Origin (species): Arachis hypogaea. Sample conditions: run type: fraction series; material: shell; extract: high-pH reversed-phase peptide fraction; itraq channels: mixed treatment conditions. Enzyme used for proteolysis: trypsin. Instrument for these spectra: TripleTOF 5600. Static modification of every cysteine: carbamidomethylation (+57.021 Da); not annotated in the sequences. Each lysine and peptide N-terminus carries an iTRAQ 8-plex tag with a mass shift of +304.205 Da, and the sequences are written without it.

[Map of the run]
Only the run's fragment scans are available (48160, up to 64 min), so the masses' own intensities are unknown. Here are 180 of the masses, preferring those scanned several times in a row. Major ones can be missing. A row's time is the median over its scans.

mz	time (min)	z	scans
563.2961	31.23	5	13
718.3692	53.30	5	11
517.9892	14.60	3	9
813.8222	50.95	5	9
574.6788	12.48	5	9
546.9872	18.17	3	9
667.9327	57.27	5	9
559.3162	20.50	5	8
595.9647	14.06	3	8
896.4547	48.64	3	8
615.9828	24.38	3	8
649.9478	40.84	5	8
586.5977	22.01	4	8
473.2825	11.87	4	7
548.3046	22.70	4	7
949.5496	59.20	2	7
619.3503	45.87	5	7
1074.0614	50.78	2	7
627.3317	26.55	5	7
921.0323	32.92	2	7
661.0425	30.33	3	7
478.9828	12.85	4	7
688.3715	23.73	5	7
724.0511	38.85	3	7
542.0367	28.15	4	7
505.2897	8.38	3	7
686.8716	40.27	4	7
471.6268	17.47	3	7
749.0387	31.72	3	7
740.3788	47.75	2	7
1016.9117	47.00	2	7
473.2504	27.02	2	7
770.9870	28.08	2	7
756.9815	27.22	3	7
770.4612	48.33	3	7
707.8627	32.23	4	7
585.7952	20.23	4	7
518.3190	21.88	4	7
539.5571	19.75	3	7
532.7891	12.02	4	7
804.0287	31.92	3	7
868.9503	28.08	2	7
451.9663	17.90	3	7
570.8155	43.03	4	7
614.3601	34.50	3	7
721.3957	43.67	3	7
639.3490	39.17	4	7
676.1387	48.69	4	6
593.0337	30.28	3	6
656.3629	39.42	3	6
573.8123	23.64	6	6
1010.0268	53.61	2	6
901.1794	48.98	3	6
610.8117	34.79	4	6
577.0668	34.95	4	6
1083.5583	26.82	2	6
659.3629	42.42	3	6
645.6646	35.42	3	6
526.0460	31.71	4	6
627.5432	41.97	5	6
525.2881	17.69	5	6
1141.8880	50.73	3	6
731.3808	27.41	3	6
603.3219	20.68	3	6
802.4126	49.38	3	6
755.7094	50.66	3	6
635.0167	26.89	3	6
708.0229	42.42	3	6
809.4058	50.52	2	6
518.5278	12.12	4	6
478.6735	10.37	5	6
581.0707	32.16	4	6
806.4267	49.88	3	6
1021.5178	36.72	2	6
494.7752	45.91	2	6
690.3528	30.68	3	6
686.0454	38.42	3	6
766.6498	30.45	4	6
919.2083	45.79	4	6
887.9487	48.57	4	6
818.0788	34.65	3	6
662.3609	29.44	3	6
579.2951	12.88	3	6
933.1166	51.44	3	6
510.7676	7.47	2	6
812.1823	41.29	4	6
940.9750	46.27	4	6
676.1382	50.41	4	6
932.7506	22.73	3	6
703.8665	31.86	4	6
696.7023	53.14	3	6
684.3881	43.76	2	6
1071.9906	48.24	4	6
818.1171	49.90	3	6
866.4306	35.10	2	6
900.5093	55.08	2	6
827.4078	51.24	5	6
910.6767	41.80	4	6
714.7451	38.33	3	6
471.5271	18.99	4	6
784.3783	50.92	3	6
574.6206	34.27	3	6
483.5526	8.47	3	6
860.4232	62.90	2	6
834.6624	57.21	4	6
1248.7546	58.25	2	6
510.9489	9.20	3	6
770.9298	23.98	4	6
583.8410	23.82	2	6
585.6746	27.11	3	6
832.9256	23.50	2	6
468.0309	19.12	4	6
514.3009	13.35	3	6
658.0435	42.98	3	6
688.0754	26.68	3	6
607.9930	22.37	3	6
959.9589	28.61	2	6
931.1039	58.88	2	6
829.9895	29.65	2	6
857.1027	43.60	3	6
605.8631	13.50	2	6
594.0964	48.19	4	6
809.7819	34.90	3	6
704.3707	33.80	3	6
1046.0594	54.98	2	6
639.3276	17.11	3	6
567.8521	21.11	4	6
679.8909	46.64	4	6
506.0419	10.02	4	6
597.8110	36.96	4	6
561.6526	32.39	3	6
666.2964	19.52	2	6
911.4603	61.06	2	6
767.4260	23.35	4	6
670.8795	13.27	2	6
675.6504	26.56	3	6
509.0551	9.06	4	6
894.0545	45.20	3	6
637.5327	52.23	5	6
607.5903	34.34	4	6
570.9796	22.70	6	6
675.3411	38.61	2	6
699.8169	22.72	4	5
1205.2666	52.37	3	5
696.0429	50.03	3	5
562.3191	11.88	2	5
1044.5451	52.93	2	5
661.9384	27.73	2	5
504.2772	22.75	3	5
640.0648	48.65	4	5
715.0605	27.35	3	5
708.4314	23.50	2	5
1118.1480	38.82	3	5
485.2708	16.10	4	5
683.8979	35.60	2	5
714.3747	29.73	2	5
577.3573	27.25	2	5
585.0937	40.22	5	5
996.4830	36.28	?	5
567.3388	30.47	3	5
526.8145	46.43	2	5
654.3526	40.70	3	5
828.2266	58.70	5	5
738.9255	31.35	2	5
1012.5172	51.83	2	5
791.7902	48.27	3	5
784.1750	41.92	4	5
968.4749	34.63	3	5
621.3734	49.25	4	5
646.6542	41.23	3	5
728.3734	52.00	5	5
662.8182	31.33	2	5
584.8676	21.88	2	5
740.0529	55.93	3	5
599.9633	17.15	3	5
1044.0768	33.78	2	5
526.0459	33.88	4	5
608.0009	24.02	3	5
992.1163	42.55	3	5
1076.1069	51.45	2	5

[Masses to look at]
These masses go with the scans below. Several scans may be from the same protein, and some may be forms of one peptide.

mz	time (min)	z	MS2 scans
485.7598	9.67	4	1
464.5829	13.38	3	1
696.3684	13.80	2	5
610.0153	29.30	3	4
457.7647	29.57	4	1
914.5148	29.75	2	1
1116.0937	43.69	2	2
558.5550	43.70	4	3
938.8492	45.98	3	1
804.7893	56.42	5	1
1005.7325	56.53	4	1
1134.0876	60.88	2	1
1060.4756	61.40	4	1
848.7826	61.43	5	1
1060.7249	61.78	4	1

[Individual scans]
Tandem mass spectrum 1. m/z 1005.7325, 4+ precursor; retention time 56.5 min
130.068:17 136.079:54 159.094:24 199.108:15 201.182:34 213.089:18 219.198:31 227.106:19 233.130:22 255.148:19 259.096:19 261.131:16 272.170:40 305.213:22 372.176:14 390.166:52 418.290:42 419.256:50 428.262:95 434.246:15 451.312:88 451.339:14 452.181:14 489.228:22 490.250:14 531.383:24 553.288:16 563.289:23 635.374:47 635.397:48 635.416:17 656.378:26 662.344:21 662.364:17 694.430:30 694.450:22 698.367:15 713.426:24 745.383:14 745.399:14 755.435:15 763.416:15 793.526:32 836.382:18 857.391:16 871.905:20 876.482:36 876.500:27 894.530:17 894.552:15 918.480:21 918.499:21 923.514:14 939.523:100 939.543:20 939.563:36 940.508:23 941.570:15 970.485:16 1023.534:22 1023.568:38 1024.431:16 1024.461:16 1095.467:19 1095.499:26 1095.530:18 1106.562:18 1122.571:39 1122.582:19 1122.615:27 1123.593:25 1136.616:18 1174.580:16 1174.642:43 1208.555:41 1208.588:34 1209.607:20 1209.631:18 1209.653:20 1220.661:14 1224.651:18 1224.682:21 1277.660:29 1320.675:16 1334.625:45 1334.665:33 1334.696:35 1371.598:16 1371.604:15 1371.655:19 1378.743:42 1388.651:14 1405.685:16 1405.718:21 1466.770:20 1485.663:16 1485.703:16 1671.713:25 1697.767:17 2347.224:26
Matched peaks: 451.312 [y1 +K] | 635.397 [y3 +PS] | 1122.582 [y8] | 1209.631 [y9 +S] | 419.256 [b1 +N] | 1024.461 [b6] | 1095.499 [b7 +A] | 1208.588 [b8 +L] | 1371.655 [b9 +Y] | 1485.663 [b10 +N] | 553.288 [y8-NH3++] | 1405.718 [y11-NH3] | 136.079 [Imm-Y] | 159.094 [Imm-W] | 305.213 [tag ion] | 1123.593 [y8 13C]
Best match: NPDDYDALYNWALVLQESADNVSPDSTSPSK
Probability: 90%
From: Protein HLB1 (Ahy_A09g043882, A0A445BJ77)

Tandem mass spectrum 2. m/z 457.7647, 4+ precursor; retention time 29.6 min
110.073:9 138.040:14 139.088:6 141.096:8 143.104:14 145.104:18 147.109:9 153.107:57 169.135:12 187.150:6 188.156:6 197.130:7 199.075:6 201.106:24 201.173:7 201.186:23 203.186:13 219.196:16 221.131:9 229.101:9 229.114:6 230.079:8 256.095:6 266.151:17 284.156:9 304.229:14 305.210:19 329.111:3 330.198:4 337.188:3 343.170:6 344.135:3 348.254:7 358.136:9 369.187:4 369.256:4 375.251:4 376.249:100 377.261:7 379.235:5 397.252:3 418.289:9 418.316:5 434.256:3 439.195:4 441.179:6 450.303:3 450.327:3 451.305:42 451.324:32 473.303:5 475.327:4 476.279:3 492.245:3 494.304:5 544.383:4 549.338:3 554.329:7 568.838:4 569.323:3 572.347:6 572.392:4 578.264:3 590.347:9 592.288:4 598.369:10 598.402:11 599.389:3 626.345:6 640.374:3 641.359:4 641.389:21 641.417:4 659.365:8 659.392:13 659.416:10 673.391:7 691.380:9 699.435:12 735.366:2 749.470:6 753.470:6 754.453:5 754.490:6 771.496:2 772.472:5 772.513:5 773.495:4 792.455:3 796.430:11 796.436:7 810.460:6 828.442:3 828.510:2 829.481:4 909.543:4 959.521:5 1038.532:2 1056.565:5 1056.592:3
Matched peaks: 451.324 [y1 +K] | 699.435 [y3 +TF] | 959.521 [y5 +ME] | 1056.565 [y6 +P] | 376.249 [b1 +A] | 473.303 [b2 +P] | 659.392 [b4 +VS] | 772.472 [b5 +L] | 810.460 [y4-H2O] | 641.389 [b4-H2O] | 754.490 [b5-H2O] | 348.254 [a1] | 544.383 [a3] | 305.210 [tag ion]
Best match: APVSLPMETFK
Probability: 99%
From: a variant or close relative of aminobutyraldehyde dehydrogenase (Ahy_A01g001790, A0A445EPG6)

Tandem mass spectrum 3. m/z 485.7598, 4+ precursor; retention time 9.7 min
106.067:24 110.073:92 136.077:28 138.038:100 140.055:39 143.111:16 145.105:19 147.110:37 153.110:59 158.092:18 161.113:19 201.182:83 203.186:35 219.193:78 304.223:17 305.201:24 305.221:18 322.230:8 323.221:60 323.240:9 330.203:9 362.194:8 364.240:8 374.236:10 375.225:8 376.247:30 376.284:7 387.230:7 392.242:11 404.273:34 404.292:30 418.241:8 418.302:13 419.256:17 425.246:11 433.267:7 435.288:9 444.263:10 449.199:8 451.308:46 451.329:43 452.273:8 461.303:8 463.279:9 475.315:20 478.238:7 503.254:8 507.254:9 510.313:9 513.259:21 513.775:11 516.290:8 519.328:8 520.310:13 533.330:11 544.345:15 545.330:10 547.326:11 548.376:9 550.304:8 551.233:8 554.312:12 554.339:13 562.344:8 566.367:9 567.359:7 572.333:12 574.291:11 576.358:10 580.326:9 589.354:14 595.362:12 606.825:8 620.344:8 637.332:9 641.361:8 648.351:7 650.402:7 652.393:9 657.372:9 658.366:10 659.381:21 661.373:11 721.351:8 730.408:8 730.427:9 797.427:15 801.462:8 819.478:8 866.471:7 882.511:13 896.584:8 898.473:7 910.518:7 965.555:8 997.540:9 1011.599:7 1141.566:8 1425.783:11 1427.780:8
Matched peaks: nothing assigned
Best match: no peptide assigned

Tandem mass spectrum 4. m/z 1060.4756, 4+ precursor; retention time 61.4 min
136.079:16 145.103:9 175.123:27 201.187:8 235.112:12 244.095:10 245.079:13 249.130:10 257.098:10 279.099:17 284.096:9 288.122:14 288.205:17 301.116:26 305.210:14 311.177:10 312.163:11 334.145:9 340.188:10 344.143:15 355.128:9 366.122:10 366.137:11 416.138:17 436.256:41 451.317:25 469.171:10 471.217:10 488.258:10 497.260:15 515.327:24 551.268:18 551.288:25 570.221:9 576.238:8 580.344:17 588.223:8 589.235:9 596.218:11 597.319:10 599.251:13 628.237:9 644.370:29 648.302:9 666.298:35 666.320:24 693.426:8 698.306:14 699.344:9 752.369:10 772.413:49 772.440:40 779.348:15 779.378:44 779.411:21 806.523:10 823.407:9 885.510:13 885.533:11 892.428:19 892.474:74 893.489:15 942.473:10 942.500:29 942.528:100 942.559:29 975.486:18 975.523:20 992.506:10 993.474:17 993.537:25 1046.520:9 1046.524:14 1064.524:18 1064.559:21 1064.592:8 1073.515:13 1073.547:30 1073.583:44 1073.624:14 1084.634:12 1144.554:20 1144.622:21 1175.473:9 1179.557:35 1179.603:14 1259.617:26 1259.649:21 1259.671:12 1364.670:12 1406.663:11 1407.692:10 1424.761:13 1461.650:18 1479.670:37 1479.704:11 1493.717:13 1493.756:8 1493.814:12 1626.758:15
Matched peaks: 175.123 [y1 +R] | 288.205 [y2 +L] | 515.327 [y4 +NL] | 644.370 [y5 +E] | 772.440 [y6 +Q] | 885.510 [y7 +L] | 942.528 [y8 +G] | 1073.583 [y9 +M] | 1144.622 [y10 +A] | 1259.649 [y11 +D] | 1493.756 [y13 +SF] | 436.256 [b1 +M] | 551.288 [b2 +N(+0.98)] | 666.298 [b3 +D] | 779.378 [b4 +L] | 892.474 [b5 +L] | 993.537 [b6 +T] | 1064.559 [b7 +A] | 1179.603 [b8 +D] | 1364.670 [b10 +GQ] | 1479.704 [b11 +D] | 1626.758 [b12 +F] | 648.302 [b3-H2O] | 975.523 [b6-H2O] | 244.095 [int ADG] | 288.122 [int TAD] | 301.116 [int DGQ] | 136.079 [Imm-Y]
Best match: MN(+0.98)DLLTADGQDFFTSYDEVYDSFDAMGLQENLLR
Probability: 98%
From: RNA helicase (Ahy_A07g036260, A0A445CFQ1)

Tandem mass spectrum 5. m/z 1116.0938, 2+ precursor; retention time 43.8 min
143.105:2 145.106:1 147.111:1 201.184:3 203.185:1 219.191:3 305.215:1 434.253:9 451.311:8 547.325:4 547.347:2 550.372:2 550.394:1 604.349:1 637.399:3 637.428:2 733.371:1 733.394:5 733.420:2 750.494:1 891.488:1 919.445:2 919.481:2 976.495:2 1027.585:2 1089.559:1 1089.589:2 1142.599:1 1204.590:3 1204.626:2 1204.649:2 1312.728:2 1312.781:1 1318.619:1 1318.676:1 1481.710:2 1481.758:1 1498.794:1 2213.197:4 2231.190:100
Matched peaks: 451.311 [y1 +K] | 550.394 [y2 +V] | 637.428 [y3 +S] | 750.494 [y4 +L] | 1027.585 [y6 +NY] | 1312.728 [y9 +GLD] | 1498.794 [y10 +W] | 434.253 [b1 +E] | 547.347 [b2 +L] | 604.349 [b3 +G] | 733.394 [b4 +E] | 919.481 [b5 +W] | 976.495 [b6 +G] | 1089.589 [b7 +L] | 1204.626 [b8 +D] | 1318.676 [b9 +N] | 1481.710 [b10 +Y] | 1481.758 [y10-NH3] | 891.488 [a5] | 2231.190 [precursor]
Best match: ELGEWGLDNYLSVK
Probability: 99%
From: aminobutyraldehyde dehydrogenase (Ahy_A01g001790, A0A445EPG6)

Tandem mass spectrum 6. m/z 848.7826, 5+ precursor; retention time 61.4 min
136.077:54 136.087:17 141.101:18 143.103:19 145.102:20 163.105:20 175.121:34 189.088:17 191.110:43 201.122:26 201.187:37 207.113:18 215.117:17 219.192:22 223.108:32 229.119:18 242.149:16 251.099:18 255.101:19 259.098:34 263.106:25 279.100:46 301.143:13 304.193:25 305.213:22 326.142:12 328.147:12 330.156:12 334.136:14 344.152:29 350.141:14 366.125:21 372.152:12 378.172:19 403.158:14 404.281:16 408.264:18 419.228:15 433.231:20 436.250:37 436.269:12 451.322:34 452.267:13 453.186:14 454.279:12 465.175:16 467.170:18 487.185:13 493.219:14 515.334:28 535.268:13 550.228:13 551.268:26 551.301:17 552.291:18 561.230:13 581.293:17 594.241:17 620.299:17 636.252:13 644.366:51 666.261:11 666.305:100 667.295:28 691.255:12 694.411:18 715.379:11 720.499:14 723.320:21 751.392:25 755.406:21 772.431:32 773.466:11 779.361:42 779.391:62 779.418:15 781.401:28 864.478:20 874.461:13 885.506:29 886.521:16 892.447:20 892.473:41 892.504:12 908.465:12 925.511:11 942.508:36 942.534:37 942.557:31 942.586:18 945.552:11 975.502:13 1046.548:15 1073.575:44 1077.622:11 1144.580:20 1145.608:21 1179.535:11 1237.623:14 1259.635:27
Matched peaks: 175.121 [y1 +R] | 515.334 [y4 +NLL] | 644.366 [y5 +E] | 772.431 [y6 +Q] | 885.506 [y7 +L] | 942.534 [y8 +G] | 1073.575 [y9 +M] | 1259.635 [y11 +DA] | 436.250 [b1 +M] | 666.305 [b3 +N(+0.98)D] | 779.391 [b4 +L] | 892.473 [b5 +L] | 755.406 [y6-NH3] | 925.511 [y8-NH3] | 874.461 [b5-H2O] | 975.502 [b6-H2O] | 1046.548 [b7-H2O] | 408.264 [a1] | 751.392 [a4] | 864.478 [a5] | 334.136 [int FDA] | 372.152 [int QEN] | 136.077 [Imm-Y] | 305.213 [tag ion]
Best match: MN(+0.98)DLLTADGQDFFTSYDEVYDSFDAMGLQENLLR isolated at M+1
Probability: 90%
From: RNA helicase (Ahy_A07g036260, A0A445CFQ1)

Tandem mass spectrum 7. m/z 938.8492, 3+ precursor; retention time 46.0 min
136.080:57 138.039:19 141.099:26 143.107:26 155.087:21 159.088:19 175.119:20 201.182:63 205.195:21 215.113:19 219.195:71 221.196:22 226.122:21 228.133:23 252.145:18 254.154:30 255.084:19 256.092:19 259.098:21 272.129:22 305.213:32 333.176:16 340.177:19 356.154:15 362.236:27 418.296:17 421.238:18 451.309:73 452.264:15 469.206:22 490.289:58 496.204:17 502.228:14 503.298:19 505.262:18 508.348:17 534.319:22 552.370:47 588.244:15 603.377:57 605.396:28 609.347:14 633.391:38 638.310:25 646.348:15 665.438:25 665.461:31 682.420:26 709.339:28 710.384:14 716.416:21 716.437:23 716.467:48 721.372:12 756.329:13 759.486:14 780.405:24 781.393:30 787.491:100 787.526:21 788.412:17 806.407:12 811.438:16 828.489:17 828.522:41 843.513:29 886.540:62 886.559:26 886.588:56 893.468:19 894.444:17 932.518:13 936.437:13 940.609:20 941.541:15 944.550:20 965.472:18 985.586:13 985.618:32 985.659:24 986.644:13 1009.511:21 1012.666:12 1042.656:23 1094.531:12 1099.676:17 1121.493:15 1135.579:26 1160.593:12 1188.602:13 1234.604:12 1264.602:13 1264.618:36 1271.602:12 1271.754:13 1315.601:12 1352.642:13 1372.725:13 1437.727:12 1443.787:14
Matched peaks: 451.309 [y1 +K] | 552.370 [y2 +T] | 665.461 [y3 +L] | 828.522 [y4 +Y] | 362.236 [b1 +G] | 490.289 [b2 +Q] | 603.377 [b3 +I] | 716.467 [b4 +L] | 787.491 [b5 +A] | 886.559 [b6 +V] | 985.618 [b7 +V] | 1042.656 [b8 +G] | 1099.676 [b9 +G] | 1443.787 [b13] | 305.213 [tag ion]
Best match: GQILAVVGGGDTATEEALYLTK
Probability: 99%
From: Thioredoxin reductase (Ahy_A06g026789, A0A445CLN0)

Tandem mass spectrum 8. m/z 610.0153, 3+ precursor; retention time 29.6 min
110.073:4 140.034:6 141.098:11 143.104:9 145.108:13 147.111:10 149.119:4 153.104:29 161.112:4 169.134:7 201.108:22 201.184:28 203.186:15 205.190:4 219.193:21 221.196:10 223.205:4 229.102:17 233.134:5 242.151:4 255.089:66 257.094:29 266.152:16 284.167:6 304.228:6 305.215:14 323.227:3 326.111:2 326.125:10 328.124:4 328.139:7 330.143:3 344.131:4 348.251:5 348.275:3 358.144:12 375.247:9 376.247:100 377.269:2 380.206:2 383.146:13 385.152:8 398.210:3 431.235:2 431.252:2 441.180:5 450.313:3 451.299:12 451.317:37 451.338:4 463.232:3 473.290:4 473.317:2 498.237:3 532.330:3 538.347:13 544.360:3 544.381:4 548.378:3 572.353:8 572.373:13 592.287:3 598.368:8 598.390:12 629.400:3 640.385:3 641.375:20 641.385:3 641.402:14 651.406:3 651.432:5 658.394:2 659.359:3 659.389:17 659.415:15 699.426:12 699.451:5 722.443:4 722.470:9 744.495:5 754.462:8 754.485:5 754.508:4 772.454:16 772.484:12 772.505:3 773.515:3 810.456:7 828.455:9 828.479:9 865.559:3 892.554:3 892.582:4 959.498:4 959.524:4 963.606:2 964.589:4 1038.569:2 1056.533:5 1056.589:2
The same neutral mass as scan 2, at another charge and at about the same time. Shared peaks include that scan's b1, b5, y1, y3, y5 and y6.
Matched peaks: 451.317 [y1 +K] | 598.390 [y2 +F] | 699.426 [y3 +T] | 828.479 [y4 +E] | 959.524 [y5 +M] | 1056.589 [y6 +P] | 376.247 [b1 +A] | 572.373 [b3 +PV] | 659.415 [b4 +S] | 772.484 [b5 +L] | 810.456 [y4-H2O] | 1038.569 [y6-H2O] | 641.385 [b4-H2O] | 754.485 [b5-H2O] | 348.251 [a1] | 544.381 [a3] | 744.495 [a5] | 358.144 [int PME] | 305.215 [tag ion]
Best match: APVSLPMETFK
Probability: 99%
From: a variant or close relative of aminobutyraldehyde dehydrogenase (Ahy_A01g001790, A0A445EPG6)

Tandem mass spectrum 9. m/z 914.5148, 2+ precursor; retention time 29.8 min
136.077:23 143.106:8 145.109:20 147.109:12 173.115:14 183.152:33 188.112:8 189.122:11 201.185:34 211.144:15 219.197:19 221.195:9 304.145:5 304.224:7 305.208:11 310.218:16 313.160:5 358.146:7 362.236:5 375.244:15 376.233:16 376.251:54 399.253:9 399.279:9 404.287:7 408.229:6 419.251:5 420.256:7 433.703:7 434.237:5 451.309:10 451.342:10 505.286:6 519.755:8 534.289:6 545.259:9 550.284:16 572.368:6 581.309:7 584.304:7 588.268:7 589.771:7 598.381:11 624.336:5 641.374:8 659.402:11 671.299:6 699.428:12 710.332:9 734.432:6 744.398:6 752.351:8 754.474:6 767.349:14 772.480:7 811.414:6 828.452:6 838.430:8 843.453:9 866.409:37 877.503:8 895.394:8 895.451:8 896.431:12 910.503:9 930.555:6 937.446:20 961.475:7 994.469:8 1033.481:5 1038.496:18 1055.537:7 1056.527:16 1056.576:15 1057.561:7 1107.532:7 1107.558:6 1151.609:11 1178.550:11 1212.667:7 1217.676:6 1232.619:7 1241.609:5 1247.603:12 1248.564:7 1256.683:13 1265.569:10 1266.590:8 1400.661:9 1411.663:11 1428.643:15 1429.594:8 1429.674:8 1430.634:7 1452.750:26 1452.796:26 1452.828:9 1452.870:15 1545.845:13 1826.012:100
The same neutral mass as scan 8, in a different charge state and at about the same time. Recurring here: that scan's b1, b3, b4, b5, y1, y2, y3 and y6.
Matched peaks: 451.309 [y1 +K] | 598.381 [y2 +F] | 699.428 [y3 +T] | 1056.576 [y6 +PME] | 1256.683 [y8 +SL] | 1452.796 [y10 +PV] | 376.251 [b1 +A] | 572.368 [b3 +PV] | 659.402 [b4 +S] | 772.480 [b5 +L] | 754.474 [b5-H2O] | 1212.667 [b9-H2O] | 305.208 [tag ion]
Best match: APVSLPMETFK
Probability: 90%
From: a variant or close relative of aminobutyraldehyde dehydrogenase (Ahy_A01g001790, A0A445EPG6)

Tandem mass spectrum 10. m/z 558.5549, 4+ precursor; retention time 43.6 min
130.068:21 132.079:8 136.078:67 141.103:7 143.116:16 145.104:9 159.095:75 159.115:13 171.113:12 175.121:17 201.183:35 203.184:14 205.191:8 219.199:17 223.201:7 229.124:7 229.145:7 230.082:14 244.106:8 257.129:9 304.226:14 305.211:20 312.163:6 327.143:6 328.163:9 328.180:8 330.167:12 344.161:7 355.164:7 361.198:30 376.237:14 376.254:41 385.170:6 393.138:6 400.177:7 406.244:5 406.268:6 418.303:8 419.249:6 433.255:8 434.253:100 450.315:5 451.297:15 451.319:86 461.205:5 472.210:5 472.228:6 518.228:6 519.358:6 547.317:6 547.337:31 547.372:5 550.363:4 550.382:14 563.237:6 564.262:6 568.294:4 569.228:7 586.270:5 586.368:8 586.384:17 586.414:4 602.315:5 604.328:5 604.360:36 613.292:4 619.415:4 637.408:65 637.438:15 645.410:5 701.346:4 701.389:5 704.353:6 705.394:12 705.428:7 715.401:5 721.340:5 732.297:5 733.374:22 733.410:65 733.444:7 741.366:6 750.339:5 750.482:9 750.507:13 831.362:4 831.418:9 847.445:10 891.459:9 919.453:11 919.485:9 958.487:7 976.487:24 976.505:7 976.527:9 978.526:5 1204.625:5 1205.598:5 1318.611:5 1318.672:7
The same neutral mass as scan 5, in a different charge state and at about the same time. Shared peaks include scan 5's b4, b5, b6, b8, b9, y1, y2 and y4.
Matched peaks: 451.319 [y1 +K] | 550.382 [y2 +V] | 637.408 [y3 +S] | 750.507 [y4 +L] | 434.253 [b1 +E] | 547.337 [b2 +L] | 604.360 [b3 +G] | 733.410 [b4 +E] | 919.485 [b5 +W] | 976.505 [b6 +G] | 1204.625 [b8 +LD] | 1318.672 [b9 +N] | 619.415 [y3-H2O] | 715.401 [b4-H2O] | 958.487 [b6-H2O] | 406.268 [a1] | 393.138 [int DNY] | 136.078 [Imm-Y] | 305.211 [tag ion]
Best match: ELGEWGLDNYLSVK
Probability: 99%
From: aminobutyraldehyde dehydrogenase (Ahy_A01g001790, A0A445EPG6)

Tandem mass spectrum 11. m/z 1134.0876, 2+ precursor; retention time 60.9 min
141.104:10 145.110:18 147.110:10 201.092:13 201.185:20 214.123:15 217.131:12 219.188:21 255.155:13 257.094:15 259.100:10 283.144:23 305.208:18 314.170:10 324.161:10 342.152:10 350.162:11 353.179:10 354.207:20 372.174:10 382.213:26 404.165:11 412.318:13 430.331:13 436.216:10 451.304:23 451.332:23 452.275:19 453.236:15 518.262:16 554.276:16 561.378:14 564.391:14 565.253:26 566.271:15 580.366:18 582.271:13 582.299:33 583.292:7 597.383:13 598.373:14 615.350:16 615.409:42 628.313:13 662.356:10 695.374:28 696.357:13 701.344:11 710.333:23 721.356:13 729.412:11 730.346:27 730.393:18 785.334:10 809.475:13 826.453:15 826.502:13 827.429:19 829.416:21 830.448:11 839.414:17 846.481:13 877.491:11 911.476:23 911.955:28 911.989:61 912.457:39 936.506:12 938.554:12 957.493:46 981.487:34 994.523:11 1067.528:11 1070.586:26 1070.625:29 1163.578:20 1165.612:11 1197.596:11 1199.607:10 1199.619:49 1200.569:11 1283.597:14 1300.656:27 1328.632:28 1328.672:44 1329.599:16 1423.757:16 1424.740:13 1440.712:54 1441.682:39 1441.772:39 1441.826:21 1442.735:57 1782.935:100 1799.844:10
Matched peaks: 729.412 [y7] | 826.453 [y8 +P] | 452.275 [b1 +F] | 615.350 [b2 +Y] | 957.493 [b5 +N(+0.98)VQ] | 1070.586 [b6 +I] | 1199.619 [b7 +E] | 1328.672 [b8 +E] | 1441.772 [b9 +L] | 1423.757 [b9-H2O] | 1424.740 [b9-NH3]
Best match: FYN(+0.98)VQIEELPANVAELL
Probability: 75%
Other candidates: FYNVQ(+0.98)IEELPANVAELL, 25%
From: RNA helicase (Ahy_A07g036260, A0A445CFQ1)

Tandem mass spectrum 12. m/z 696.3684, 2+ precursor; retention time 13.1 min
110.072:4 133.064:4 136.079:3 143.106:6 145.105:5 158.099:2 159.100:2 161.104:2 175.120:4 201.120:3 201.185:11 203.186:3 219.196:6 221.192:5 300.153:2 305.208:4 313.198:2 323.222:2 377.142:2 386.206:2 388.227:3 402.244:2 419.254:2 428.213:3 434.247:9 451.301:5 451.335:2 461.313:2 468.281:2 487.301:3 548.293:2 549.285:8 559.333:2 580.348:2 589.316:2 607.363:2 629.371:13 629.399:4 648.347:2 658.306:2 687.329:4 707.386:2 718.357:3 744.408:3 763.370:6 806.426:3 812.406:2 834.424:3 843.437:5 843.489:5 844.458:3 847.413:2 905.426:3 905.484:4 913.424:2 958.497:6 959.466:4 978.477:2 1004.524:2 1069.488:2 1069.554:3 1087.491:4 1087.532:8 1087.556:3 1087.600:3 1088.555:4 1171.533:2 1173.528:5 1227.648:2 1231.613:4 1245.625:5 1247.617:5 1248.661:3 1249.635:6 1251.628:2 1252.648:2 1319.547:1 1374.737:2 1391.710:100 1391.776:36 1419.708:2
Matched peaks: 175.120 [y1 +R] | 388.227 [y4 +AAA] | 487.301 [y5 +V] | 629.371 [y7 +AA] | 744.408 [y8 +D] | 958.497 [y10 +DV] | 434.247 [b1 +E] | 549.285 [b2 +D] | 648.347 [b3 +V] | 763.370 [b4 +D] | 834.424 [b5 +A] | 1004.524 [b7 +AV] | 806.426 [a5]
Best match: EDVDAAVAAAR
Probability: 99%
From: aminobutyraldehyde dehydrogenase (Ahy_A01g001790, A0A445EPG6)

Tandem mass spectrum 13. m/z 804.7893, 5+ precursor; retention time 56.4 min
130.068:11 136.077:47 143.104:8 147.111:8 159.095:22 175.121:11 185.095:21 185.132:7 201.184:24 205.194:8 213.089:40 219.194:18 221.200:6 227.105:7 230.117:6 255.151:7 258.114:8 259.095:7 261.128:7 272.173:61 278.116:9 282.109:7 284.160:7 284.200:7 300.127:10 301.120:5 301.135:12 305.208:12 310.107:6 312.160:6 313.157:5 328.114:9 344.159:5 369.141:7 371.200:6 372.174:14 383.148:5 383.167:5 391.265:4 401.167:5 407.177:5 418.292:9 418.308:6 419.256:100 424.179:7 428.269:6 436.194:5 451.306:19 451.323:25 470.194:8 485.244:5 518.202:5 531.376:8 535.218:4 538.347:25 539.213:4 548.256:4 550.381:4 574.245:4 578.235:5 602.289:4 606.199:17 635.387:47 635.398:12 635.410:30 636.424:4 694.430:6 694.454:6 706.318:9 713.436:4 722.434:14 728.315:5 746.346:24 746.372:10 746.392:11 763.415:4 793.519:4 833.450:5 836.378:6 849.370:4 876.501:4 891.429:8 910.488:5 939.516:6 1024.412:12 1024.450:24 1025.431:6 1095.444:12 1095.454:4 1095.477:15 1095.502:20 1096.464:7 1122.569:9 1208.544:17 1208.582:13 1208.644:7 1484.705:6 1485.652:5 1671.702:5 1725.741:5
The same neutral mass as scan 1, in a different charge state and at about the same time. Recurring here: scan 1's b1, b6, b7, b8, b10, y1 and y3.
Matched peaks: 451.323 [y1 +K] | 538.347 [y2 +S] | 635.398 [y3 +P] | 722.434 [y4 +S] | 419.256 [b1 +N] | 746.372 [b4 +PDD] | 1024.450 [b6 +YD] | 1095.502 [b7 +A] | 1208.582 [b8 +L] | 1485.652 [b10 +YN] | 891.429 [b5-H2O] | 1725.741 [b12-NH3] | 391.265 [a1] | 284.160 [int VSP] | 328.114 [int PDD] | 401.167 [int PDST] | 136.077 [Imm-Y]
Best match: NPDDYDALYNWALVLQESADNVSPDSTSPSK
Probability: 90%
From: Protein HLB1 (Ahy_A09g043882, A0A445BJ77)

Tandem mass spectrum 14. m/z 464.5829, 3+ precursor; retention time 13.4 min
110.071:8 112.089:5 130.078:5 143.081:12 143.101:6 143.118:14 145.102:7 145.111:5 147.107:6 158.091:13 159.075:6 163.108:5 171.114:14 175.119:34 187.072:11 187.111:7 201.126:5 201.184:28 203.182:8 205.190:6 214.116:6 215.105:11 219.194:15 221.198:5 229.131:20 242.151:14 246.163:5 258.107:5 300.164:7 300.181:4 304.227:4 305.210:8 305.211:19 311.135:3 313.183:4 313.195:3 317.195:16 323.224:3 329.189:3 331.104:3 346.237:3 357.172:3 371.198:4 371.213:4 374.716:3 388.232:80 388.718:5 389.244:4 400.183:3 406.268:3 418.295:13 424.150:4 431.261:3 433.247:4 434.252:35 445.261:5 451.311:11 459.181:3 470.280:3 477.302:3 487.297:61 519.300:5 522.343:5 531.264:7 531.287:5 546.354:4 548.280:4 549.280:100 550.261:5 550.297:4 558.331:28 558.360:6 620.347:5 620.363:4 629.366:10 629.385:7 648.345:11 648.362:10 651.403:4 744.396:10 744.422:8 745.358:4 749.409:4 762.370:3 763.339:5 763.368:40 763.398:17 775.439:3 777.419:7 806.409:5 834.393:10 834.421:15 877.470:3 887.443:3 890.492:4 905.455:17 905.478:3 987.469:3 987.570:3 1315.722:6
Same neutral mass as scan 12, in a different charge state and at about the same time. The peaks in common include scan 12's b3, b4, b5, y1, y4, y5, y7 and y8.
Matched peaks: 175.119 [y1 +R] | 317.195 [y3 +AA] | 388.232 [y4 +A] | 487.297 [y5 +V] | 558.331 [y6 +A] | 629.366 [y7 +A] | 744.396 [y8 +D] | 434.252 [b1 +E] | 549.280 [b2 +D] | 648.345 [b3 +V] | 763.368 [b4 +D] | 834.421 [b5 +A] | 905.455 [b6 +A] | 158.091 [y1-NH3] | 229.131 [y2-NH3] | 300.164 [y3-NH3] | 371.198 [y4-NH3] | 470.280 [y5-NH3] | 531.264 [b2-H2O] | 745.358 [b4-H2O] | 887.443 [b6-H2O] | 406.268 [a1] | 620.363 [a3] | 143.081 [int AA] | 143.118 [int AV-CO] | 159.075 [int DA-CO] | 171.114 [int AV] | 187.072 [int DA] | 214.116 [int AAA] | 242.151 [int AAV] | 258.107 [int DAA] | 313.183 [int AAVA] | 357.172 [int VDAA] | 305.211 [tag ion]
Best match: EDVDAAVAAAR
Probability: 99%
From: aminobutyraldehyde dehydrogenase (Ahy_A01g001790, A0A445EPG6)

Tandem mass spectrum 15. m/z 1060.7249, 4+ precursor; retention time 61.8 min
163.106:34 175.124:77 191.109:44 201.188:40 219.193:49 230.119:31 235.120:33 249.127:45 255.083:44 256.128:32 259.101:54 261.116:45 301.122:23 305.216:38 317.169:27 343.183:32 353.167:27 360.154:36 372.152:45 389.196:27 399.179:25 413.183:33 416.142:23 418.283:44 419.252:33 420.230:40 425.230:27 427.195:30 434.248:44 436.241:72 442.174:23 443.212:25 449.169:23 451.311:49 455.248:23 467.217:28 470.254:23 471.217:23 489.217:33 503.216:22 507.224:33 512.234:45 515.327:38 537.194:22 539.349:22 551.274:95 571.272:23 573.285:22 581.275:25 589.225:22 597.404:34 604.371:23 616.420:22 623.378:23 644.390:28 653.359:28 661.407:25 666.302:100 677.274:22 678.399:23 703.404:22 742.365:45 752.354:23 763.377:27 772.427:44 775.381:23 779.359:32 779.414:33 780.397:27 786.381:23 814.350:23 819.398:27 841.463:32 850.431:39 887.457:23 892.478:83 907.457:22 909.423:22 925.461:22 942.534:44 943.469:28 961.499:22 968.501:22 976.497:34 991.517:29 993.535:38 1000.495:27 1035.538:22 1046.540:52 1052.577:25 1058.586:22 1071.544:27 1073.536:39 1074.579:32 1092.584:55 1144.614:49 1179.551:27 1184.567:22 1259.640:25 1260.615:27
Matched peaks: 515.327 [y4] | 772.427 [y6 +QE] | 942.534 [y8 +GL] | 1144.614 [y10 +AM] | 1259.640 [y11 +D] | 1000.495 [y17++] | 551.274 [b2 +MN(+0.98)] | 666.302 [b3 +D] | 892.478 [b5 +LL] | 993.535 [b6 +T] | 434.248 [y7-H2O++] | 976.497 [b6-NH3] | 1046.540 [b7-H2O] | 372.152 [int QEN] | 416.142 [int DGQD]
Best match: MN(+0.98)DLLTADGQDFFTSYDEVYDSFDAMGLQENLLR isolated at M+1
Probability: 90%
From: RNA helicase (Ahy_A07g036260, A0A445CFQ1)

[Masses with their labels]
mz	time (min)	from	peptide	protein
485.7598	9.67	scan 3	unknown	-
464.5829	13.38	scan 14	EDVDAAVAAAR	aminobutyraldehyde dehydrogenase (A0A445EPG6)
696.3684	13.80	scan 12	EDVDAAVAAAR	aminobutyraldehyde dehydrogenase (A0A445EPG6)
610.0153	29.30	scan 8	APVSLPMETFK	a variant or close relative of aminobutyraldehyde dehydrogenase (A0A445EPG6)
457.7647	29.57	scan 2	APVSLPMETFK	a variant or close relative of aminobutyraldehyde dehydrogenase (A0A445EPG6)
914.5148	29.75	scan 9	APVSLPMETFK	a variant or close relative of aminobutyraldehyde dehydrogenase (A0A445EPG6)
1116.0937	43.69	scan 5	ELGEWGLDNYLSVK	aminobutyraldehyde dehydrogenase (A0A445EPG6)
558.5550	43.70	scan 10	ELGEWGLDNYLSVK	aminobutyraldehyde dehydrogenase (A0A445EPG6)
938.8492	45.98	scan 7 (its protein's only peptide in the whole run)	GQILAVVGGGDTATEEALYLTK	Thioredoxin reductase (A0A445CLN0) (rests on one peptide)
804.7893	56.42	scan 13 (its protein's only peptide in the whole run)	NPDDYDALYNWALVLQESADNVSPDSTSPSK	Protein HLB1 (A0A445BJ77) (rests on one peptide)
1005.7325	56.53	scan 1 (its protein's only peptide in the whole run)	NPDDYDALYNWALVLQESADNVSPDSTSPSK	Protein HLB1 (A0A445BJ77) (rests on one peptide)
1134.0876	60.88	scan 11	FYN(+0.98)VQIEELPANVAELL (site uncertain)	RNA helicase (A0A445CFQ1)
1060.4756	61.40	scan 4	MN(+0.98)DLLTADGQDFFTSYDEVYDSFDAMGLQENLLR	RNA helicase (A0A445CFQ1)
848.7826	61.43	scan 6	MN(+0.98)DLLTADGQDFFTSYDEVYDSFDAMGLQENLLR isolated at M+1	RNA helicase (A0A445CFQ1)
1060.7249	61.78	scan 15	MN(+0.98)DLLTADGQDFFTSYDEVYDSFDAMGLQENLLR isolated at M+1	RNA helicase (A0A445CFQ1)

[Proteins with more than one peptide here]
- Scans 2, 5, 8, 9, 10, 12 and 14: 3 peptides of aminobutyraldehyde dehydrogenase (Ahy_A01g001790, A0A445EPG6) or of its close relatives.
- Scans 4, 6, 11 and 15: 2 peptides of RNA helicase (Ahy_A07g036260, A0A445CFQ1). These scans cover residues 444-477 and 821-837 of its 837 residues.